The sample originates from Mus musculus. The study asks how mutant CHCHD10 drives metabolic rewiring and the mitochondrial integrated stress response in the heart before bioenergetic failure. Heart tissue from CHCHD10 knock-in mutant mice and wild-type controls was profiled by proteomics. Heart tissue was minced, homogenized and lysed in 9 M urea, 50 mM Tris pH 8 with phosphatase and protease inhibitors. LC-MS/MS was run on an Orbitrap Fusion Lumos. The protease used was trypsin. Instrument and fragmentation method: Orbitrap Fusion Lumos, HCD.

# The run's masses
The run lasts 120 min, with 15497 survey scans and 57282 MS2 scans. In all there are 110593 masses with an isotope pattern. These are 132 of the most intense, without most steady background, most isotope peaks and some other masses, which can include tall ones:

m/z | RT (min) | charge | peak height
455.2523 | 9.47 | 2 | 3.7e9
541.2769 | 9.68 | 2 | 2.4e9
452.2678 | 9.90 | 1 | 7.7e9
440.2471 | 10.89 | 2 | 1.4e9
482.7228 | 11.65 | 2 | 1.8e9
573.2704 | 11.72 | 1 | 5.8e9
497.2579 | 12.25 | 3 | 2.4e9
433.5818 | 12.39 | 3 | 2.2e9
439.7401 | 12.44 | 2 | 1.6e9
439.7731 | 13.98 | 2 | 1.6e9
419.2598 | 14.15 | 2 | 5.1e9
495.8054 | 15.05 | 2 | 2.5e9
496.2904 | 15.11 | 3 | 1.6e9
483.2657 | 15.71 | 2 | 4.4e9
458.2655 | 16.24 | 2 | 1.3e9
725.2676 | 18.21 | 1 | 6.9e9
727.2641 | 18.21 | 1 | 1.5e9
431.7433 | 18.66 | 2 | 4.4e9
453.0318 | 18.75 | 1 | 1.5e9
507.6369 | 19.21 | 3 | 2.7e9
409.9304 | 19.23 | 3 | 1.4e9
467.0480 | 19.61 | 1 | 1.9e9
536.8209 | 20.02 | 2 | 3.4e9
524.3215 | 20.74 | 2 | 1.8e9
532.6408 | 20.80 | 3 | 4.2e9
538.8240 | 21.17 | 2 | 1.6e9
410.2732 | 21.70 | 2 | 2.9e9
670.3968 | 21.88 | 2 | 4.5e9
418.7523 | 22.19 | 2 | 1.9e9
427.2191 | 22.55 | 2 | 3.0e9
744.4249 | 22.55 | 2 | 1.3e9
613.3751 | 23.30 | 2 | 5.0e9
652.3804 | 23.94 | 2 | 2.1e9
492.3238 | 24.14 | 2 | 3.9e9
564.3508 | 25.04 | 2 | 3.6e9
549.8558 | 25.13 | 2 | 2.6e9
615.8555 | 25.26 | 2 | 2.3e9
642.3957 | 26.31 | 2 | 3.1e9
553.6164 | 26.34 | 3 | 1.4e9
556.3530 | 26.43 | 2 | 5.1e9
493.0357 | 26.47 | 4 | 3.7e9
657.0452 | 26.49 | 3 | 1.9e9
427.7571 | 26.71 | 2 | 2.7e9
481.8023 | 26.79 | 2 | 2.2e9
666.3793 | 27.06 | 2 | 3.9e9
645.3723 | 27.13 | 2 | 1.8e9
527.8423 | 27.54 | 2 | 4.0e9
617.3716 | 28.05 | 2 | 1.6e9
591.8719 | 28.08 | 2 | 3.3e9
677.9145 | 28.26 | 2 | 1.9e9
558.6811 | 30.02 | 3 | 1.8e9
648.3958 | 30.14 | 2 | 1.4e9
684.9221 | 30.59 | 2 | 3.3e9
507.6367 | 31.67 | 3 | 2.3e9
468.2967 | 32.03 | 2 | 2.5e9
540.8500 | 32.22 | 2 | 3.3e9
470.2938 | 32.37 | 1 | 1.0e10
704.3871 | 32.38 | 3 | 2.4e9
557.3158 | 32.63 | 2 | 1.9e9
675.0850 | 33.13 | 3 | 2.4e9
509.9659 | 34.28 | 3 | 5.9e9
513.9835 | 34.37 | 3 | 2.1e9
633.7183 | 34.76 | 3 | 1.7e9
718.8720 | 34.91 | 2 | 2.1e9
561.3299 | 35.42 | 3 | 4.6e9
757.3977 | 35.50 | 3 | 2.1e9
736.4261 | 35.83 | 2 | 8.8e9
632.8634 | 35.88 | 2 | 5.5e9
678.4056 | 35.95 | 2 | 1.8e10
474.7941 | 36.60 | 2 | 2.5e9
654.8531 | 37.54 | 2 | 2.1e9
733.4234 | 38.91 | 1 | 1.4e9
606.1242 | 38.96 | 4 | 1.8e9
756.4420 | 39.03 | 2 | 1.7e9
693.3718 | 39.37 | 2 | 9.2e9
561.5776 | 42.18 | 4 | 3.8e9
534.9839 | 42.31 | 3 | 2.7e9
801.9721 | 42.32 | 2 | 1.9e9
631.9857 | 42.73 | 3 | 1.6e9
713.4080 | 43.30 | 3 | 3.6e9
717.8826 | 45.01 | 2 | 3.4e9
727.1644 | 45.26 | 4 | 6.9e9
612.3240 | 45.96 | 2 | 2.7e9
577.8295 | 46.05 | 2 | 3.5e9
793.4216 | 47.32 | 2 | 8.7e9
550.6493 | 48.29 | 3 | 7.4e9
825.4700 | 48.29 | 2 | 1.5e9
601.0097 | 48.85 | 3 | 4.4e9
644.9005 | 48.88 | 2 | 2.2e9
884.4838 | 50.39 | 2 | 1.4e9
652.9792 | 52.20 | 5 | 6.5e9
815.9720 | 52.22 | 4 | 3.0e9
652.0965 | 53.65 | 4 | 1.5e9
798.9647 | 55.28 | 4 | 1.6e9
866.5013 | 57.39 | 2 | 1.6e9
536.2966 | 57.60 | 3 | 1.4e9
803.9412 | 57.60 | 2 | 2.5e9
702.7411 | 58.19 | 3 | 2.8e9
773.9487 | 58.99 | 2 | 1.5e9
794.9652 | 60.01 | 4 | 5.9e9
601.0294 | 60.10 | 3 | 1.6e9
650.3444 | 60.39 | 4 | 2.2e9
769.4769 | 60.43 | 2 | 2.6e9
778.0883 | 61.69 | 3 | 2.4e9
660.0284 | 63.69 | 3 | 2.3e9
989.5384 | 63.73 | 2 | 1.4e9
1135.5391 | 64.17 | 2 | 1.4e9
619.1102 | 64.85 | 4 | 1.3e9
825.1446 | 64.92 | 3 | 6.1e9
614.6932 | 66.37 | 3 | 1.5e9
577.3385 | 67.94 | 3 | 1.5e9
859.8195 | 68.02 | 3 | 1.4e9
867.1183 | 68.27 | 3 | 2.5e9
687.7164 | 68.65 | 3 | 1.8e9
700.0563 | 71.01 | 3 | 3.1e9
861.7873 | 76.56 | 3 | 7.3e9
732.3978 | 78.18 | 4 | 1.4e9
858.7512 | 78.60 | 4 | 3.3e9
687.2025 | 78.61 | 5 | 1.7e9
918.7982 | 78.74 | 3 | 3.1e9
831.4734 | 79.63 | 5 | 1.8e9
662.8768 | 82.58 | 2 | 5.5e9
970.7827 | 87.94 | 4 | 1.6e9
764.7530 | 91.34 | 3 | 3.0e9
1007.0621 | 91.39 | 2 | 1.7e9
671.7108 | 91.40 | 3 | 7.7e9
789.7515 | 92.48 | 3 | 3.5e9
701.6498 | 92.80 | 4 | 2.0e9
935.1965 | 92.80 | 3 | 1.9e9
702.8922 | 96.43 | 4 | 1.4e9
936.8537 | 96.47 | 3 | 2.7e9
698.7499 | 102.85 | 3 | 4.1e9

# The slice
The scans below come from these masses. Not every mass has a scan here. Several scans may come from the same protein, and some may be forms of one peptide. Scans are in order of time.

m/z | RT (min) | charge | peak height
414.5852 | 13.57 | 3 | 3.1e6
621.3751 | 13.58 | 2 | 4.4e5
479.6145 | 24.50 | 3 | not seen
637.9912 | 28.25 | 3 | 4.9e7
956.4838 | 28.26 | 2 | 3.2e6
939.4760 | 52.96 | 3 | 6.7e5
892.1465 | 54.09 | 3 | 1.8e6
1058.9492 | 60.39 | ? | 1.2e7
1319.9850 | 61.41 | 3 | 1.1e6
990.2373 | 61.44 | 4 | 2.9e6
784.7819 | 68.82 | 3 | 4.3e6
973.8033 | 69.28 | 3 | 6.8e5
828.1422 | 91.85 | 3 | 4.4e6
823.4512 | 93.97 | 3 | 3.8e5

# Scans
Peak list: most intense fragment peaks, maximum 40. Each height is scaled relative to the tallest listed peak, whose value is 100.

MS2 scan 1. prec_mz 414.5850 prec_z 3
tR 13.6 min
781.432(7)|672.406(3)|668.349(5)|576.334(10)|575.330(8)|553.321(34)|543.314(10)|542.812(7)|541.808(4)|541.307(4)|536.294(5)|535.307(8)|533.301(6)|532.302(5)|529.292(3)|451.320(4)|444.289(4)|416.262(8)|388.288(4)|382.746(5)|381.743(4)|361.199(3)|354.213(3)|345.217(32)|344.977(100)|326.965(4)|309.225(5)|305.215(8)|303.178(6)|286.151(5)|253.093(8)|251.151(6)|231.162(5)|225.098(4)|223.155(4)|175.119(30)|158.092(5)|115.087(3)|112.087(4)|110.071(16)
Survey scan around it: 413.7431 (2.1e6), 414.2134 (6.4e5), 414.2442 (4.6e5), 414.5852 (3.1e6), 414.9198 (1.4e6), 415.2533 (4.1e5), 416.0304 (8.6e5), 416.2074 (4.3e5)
Matches: {"[+304.2071]-RLDHLQR": "almost certain, 99%"}
Protein: Immunoglobulin-binding protein 1 (Igbp1, Q61249)
Peak labels: 110.071 = imm. H | 112.087 = imm. R-NH3 | 158.092 = y(1)-NH3 | 175.119 = y(1) | 223.155 = int HL-CO | 225.098 = int DH-CO | 231.162 = b(1)++ | 251.151 = int HL | 253.093 = int DH | 286.151 = y(2)-NH3 | 303.178 = y(2) | 305.215 = cleaved tag | 345.217 = b(3)++ | 416.262 = y(3) | 535.307 = y(4)-H2O | 536.294 = y(4)-NH3 | 553.321 = y(4) | 668.349 = y(5) | 672.406 = b(3)-NH3 | 781.432 = y(6)

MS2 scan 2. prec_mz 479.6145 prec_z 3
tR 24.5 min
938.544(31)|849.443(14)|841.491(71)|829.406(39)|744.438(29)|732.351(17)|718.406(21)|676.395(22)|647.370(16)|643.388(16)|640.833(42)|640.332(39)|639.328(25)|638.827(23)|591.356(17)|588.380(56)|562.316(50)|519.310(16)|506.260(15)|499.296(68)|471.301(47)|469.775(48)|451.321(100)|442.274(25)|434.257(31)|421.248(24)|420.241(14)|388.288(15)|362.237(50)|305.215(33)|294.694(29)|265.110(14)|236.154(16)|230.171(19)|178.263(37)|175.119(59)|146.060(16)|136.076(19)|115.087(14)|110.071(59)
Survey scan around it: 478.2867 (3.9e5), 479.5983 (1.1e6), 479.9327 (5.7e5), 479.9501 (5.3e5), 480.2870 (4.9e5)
Matches: {"[+304.2071]-GHPPTQILNR": "almost certain, 99%"}
Protein: OTU domain-containing protein 4 (Otud4, B2RRE7)
Peak labels: 110.071 = imm. H | 175.119 = y(1) | 305.215 = cleaved tag | 362.237 = b(1) | 421.248 = y(7)++ | 469.775 = y(8)++ | 471.301 = a(2) | 499.296 = b(2) | 643.388 = y(5) | 744.438 = y(6) | 841.491 = y(7) | 938.544 = y(8)

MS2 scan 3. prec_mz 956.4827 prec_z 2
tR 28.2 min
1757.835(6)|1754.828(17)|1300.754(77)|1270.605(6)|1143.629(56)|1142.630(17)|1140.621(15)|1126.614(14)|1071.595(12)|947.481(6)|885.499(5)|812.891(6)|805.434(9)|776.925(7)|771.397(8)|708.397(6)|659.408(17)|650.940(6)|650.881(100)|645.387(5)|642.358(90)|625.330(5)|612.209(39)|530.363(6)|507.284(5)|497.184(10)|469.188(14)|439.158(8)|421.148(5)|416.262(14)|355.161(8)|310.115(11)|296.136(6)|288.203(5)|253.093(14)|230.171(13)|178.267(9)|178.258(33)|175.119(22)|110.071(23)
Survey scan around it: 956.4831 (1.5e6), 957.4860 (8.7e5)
Matches: {"[+42.0106]-MEGHDPK[+304.2071]EPEQLR": "almost certain, 99%"}
Protein: Heterogeneous nuclear ribonucleoprotein A3 (Gm6793, B2RXM2)
Peak labels: 110.071 = imm. H | 175.119 = y(1) | 253.093 = int HD | 288.203 = y(2) | 310.115 = int GHD | 355.161 = int PEQ | 416.262 = y(3) | 439.158 = int EGHD | 469.188 = a(4) | 497.184 = b(4) | 530.363 = int PK[+304.2071] | 612.209 = b(5) | 625.330 = y(5)-NH3 | 642.358 = y(5) | 645.387 = int DPK[+304.2071] | 650.881 = y(8)++ | 659.408 = int PK[+304.2071]E | 708.397 = y(9)++ | 771.397 = y(6) | 776.925 = y(10)++ | 805.434 = y(11)++ | 812.891 = b(11)++ | 885.499 = int PK[+304.2071]EPE | 947.481 = prec-H2O++ | 1270.605 = b(8) | 1300.754 = y(8)

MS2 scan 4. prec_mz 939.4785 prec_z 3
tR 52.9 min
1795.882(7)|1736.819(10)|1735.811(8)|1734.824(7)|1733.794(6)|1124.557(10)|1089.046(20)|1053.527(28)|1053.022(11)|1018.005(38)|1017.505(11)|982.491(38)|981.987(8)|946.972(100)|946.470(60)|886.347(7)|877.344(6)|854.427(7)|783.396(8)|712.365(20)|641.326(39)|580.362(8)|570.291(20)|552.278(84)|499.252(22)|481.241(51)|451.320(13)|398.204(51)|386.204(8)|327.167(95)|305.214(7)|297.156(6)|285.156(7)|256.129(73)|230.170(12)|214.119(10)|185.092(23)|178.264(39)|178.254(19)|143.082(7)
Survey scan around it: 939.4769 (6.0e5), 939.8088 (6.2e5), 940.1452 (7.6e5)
Matches: {"[+42.0106]-AAAAATAAAAAAPSGGGGGGEEERLEEK[+304.2071]": "highly likely, 90%"}
Protein: Isoform B of Methyl-CpG-binding protein 2 (Mecp2, Q9Z2D6-2) (or a close relative)
Peak labels: 143.082 = int AA | 185.092 = b(2) | 214.119 = int AAA | 256.129 = b(3) | 285.156 = int AAAA | 305.214 = cleaved tag | 327.167 = b(4) | 398.204 = b(5) | 451.320 = y(1) | 481.241 = b(6)-H2O | 499.252 = b(6) | 552.278 = b(7)-H2O | 570.291 = b(7) | 580.362 = y(2) | 641.326 = b(8) | 712.365 = b(9) | 783.396 = b(10) | 854.427 = y(25)+++ | 946.470 = y(16)++ | 946.972 = y(16)++ isotope | 981.987 = y(17)++ | 1017.505 = y(18)++ | 1053.022 = y(19)++ | 1053.527 = y(19)++ isotope

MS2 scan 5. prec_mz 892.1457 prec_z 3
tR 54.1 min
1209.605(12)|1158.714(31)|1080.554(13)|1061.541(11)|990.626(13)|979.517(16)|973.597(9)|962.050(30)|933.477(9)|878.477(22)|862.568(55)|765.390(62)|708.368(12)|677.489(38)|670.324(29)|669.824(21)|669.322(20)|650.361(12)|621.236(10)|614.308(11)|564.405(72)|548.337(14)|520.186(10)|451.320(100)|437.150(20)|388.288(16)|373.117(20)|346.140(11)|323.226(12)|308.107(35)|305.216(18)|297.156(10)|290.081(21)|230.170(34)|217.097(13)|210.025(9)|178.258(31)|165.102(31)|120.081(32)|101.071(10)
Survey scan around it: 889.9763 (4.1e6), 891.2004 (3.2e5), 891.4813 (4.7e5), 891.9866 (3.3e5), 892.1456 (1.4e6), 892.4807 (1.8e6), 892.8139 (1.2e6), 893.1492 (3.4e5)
Matches: {"FC[+57.0215]ETTIGC[+57.0215]K[+304.2071]DPAQGQLLK[+304.2071]": "almost certain, 99%"}
Protein: Glycerol-3-phosphate dehydrogenase [NAD(+)], cytoplasmic (Gpd1, P13707)
Peak labels: 101.071 = imm. Q | 120.081 = imm. F | 290.081 = int C[+57.0215]E | 297.156 = int PAQ | 305.216 = cleaved tag | 308.107 = b(2) | 437.150 = b(3) | 451.320 = y(1) | 520.186 = b(4)-H2O | 548.337 = int K[+304.2071]D | 564.405 = y(2) | 621.236 = b(5)-H2O | 650.361 = int GC[+57.0215]K[+304.2071] | 677.489 = y(3) | 708.368 = int C[+57.0215]K[+304.2071]D | 765.390 = int GC[+57.0215]K[+304.2071]D | 862.568 = y(5) | 962.050 = y(12)++ | 973.597 = y(6)-NH3 | 990.626 = y(6) | 1158.714 = y(8)

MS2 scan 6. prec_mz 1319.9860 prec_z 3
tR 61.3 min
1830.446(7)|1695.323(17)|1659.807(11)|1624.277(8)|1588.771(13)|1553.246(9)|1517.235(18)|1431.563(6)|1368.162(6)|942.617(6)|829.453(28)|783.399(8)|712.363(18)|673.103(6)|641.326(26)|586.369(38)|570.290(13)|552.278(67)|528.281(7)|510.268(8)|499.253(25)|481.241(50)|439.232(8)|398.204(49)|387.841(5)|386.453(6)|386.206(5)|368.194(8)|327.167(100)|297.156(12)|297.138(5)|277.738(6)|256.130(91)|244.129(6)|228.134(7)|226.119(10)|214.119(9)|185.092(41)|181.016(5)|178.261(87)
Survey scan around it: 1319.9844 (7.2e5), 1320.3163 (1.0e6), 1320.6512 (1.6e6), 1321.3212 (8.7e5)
Relative to scan 4, this peptide measures about 1141.52 Da heavier. The peaks in common include that scan's b(3), b(4), b(5), b(6), b(7), b(8), b(9) and b(10). Shifted by that mass, divided by the ion's charge: scan 4's y(16)++ to 1517.235 (y(26)++ here).
Matches: {"[+42.0106]-AAAAATAAAAAAPSGGGGGGEEERLEEK[+304.2071]SEDQDLQGLR": "highly likely, 90%"}
Protein: Isoform B of Methyl-CpG-binding protein 2 (Mecp2, Q9Z2D6-2) (or a close relative)
Peak labels: 185.092 = b(2) | 214.119 = int AAA | 226.119 = int AAT-H2O | 228.134 = a(3) | 244.129 = int AAT | 256.130 = b(3) | 327.167 = b(4) | 398.204 = b(5) | 481.241 = b(6)-H2O | 499.253 = b(6) | 528.281 = int EERL | 552.278 = b(7)-H2O | 570.290 = b(7) | 586.369 = y(5) | 641.326 = b(8) | 712.363 = b(9) | 783.399 = b(10) | 829.453 = y(7) | 1368.162 = y(22)++ | 1517.235 = y(26)++

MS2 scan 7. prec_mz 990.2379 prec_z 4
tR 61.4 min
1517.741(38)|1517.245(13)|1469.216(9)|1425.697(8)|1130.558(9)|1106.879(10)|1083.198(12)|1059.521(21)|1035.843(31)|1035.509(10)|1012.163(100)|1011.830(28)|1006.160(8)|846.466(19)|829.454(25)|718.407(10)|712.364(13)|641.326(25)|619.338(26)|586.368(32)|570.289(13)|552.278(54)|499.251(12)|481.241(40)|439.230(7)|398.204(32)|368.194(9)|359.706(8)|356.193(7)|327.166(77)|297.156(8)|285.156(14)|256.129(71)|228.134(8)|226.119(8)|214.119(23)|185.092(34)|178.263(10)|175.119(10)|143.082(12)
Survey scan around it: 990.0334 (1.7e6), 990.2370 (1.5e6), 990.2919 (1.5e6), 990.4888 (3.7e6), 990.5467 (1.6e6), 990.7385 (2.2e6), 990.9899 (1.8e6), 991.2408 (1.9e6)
The same neutral mass as scan 6, in a different charge state and at about the same time. The peaks in common include that scan's b(5), b(6), b(7), b(8), b(9), y(5), y(7) and y(26)++.
Matches: {"[+42.0106]-AAAAATAAAAAAPSGGGGGGEEERLEEK[+304.2071]SEDQDLQGLR": "highly likely, 90%"}
Protein: Isoform B of Methyl-CpG-binding protein 2 (Mecp2, Q9Z2D6-2) (or a close relative)
Peak labels: 143.082 = int AA | 175.119 = y(1) | 185.092 = b(2) | 214.119 = int AAA | 228.134 = a(3) | 256.129 = b(3) | 285.156 = int AAAA | 327.166 = b(4) | 398.204 = b(5) | 481.241 = b(6)-H2O | 499.251 = b(6) | 552.278 = b(7)-H2O | 570.289 = b(7) | 586.368 = y(5) | 641.326 = b(8) | 712.364 = b(9) | 829.454 = y(7) | 1011.830 = y(26)+++ | 1035.509 = y(27)+++ | 1035.843 = y(27)+++ isotope | 1517.245 = y(26)++ | 1517.741 = y(26)++ isotope

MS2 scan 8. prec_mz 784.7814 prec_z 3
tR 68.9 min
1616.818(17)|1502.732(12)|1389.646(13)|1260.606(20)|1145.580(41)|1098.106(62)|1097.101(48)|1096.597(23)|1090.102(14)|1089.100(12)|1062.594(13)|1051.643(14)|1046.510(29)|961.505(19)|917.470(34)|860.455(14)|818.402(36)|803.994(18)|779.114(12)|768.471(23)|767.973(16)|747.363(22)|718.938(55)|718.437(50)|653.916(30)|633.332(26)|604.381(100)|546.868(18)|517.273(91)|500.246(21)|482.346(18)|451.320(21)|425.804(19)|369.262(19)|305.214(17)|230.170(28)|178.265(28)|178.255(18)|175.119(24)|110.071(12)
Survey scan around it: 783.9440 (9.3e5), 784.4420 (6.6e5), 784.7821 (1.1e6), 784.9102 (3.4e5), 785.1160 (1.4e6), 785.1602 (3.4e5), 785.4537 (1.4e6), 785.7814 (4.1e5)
Matches: {"[+304.2071]-K[+304.2071]LLEDVEVATEPTGSR": "almost certain, 99%"}
Protein: Immunoglobulin-binding protein 1 (Igbp1, Q61249)
Peak labels: 175.119 = y(1) | 305.214 = cleaved tag | 369.262 = b(1)++ | 425.804 = b(2)++ | 482.346 = b(3)++ | 500.246 = y(5)-NH3 | 517.273 = y(5) | 546.868 = b(4)++ | 604.381 = b(5)++ | 653.916 = b(6)++ | 718.437 = b(7)++ | 718.938 = b(7)++ isotope | 747.363 = y(7) | 767.973 = b(8)++ | 768.471 = b(8)++ isotope | 818.402 = y(8) | 917.470 = y(9) | 1046.510 = y(10) | 1145.580 = y(11) | 1260.606 = y(12) | 1389.646 = y(13) | 1502.732 = y(14)

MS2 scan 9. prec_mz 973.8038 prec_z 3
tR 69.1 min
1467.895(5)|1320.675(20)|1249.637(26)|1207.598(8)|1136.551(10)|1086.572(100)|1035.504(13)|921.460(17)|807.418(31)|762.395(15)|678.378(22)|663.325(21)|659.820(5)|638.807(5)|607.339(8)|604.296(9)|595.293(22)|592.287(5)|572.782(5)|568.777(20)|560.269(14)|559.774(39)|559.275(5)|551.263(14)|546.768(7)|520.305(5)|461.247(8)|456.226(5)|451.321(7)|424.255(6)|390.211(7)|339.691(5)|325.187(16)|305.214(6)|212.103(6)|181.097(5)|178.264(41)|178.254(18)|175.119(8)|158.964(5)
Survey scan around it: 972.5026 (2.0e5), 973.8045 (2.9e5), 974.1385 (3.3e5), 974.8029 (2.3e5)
Matches: {"[+304.2071]-TNSAENNTASSSMAYPNLVAMASQR": "almost certain, 99%"}
Protein: Immunoglobulin-binding protein 1 (Igbp1, Q61249)
Peak labels: 175.119 = y(1) | 212.103 = int PN | 305.214 = cleaved tag | 325.187 = int PNL | 390.211 = y(3) | 424.255 = int PNLV | 461.247 = y(4) | 520.305 = b(2) | 592.287 = y(5) | 607.339 = b(3) | 663.325 = y(6) | 678.378 = b(4) | 762.395 = y(7) | 807.418 = b(5) | 921.460 = b(6) | 1035.504 = b(7) | 1086.572 = y(10) | 1136.551 = b(8) | 1207.598 = b(9) | 1249.637 = y(11) | 1320.675 = y(12)

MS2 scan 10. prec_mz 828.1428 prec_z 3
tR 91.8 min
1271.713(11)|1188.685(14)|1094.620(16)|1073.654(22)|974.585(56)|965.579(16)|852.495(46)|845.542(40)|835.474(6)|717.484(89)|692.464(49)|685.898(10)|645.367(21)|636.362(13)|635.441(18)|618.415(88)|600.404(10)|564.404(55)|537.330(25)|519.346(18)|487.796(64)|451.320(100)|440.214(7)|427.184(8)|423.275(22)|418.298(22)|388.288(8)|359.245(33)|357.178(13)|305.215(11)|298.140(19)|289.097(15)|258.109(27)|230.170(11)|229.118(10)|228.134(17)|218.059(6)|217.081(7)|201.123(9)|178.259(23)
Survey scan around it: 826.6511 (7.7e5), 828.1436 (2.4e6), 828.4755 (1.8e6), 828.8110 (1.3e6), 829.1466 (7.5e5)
Matches: {"[+304.2071]-ITVVQEVDTVEIC[+57.0215]GALK[+304.2071]": "almost certain, 99%"}
Protein: Glycerol-3-phosphate dehydrogenase [NAD(+)], cytoplasmic (Gpd1, P13707)
Peak labels: 201.123 = int TV | 217.081 = int DT | 218.059 = int C[+57.0215]G | 228.134 = int VQ | 229.118 = int EV | 258.109 = int QE | 289.097 = int C[+57.0215]GA | 305.215 = cleaved tag | 357.178 = int VQE | 418.298 = b(1) | 451.320 = y(1) | 519.346 = b(2) | 564.404 = y(2) | 600.404 = b(3)-H2O | 618.415 = b(3) | 635.441 = y(3) | 692.464 = y(4) | 717.484 = b(4) | 835.474 = y(5)-NH3 | 845.542 = b(5) | 852.495 = y(5) | 965.579 = y(6) | 974.585 = b(6) | 1073.654 = b(7) | 1094.620 = y(7) | 1188.685 = b(8) | 1271.713 = b(9)-H2O

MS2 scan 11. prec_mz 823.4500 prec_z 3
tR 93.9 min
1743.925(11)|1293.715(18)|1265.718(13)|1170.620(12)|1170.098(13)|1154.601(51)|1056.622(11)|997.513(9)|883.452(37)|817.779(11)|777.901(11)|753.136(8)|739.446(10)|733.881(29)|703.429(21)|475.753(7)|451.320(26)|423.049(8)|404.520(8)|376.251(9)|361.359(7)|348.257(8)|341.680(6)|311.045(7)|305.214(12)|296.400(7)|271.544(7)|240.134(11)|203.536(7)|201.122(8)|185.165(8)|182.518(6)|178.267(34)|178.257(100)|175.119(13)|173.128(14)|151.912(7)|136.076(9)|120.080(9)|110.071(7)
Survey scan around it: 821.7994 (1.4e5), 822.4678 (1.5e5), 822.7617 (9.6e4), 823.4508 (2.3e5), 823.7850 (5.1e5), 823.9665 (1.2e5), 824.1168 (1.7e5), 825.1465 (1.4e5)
Matches: not identified

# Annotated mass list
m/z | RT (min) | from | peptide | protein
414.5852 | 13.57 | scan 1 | [+304.2071]-RLDHLQR | Igbp1
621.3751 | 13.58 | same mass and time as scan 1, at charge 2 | [+304.2071]-RLDHLQR | Igbp1
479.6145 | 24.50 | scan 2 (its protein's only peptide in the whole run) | [+304.2071]-GHPPTQILNR | Otud4 (rests on one peptide)
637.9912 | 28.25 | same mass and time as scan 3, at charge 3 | [+42.0106]-MEGHDPK[+304.2071]EPEQLR | Heterogeneous nuclear ribonucleoprotein A3 (B2RXM2)
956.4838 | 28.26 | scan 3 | [+42.0106]-MEGHDPK[+304.2071]EPEQLR | Heterogeneous nuclear ribonucleoprotein A3 (B2RXM2)
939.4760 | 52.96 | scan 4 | [+42.0106]-AAAAATAAAAAAPSGGGGGGEEERLEEK[+304.2071] | Mecp2 (or a close relative)
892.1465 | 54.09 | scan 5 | FC[+57.0215]ETTIGC[+57.0215]K[+304.2071]DPAQGQLLK[+304.2071] | Gpd1
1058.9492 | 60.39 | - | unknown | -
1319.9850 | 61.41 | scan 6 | [+42.0106]-AAAAATAAAAAAPSGGGGGGEEERLEEK[+304.2071]SEDQDLQGLR | Mecp2 (or a close relative)
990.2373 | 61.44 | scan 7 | [+42.0106]-AAAAATAAAAAAPSGGGGGGEEERLEEK[+304.2071]SEDQDLQGLR | Mecp2 (or a close relative)
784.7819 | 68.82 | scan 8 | [+304.2071]-K[+304.2071]LLEDVEVATEPTGSR | Igbp1
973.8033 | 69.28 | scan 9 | [+304.2071]-TNSAENNTASSSMAYPNLVAMASQR | Igbp1
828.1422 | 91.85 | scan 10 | [+304.2071]-ITVVQEVDTVEIC[+57.0215]GALK[+304.2071] | Gpd1
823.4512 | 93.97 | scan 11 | unknown | -

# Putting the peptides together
- Scans 1, 8 and 9: 3 peptides of Immunoglobulin-binding protein 1 (Igbp1, Q61249). These scans cover residues 22-37, 99-105 and 132-156 of its 340 residues.
- Scans 4, 6 and 7: 2 peptides of Isoform B of Methyl-CpG-binding protein 2 (Mecp2, Q9Z2D6-2). These scans cover residues 2-39 of its 501 residues. Each could also come from a close relative.
- Scans 5 and 10: 2 peptides of Glycerol-3-phosphate dehydrogenase [NAD(+)], cytoplasmic (Gpd1, P13707). These scans cover residues 161-178 and 188-204 of its 349 residues.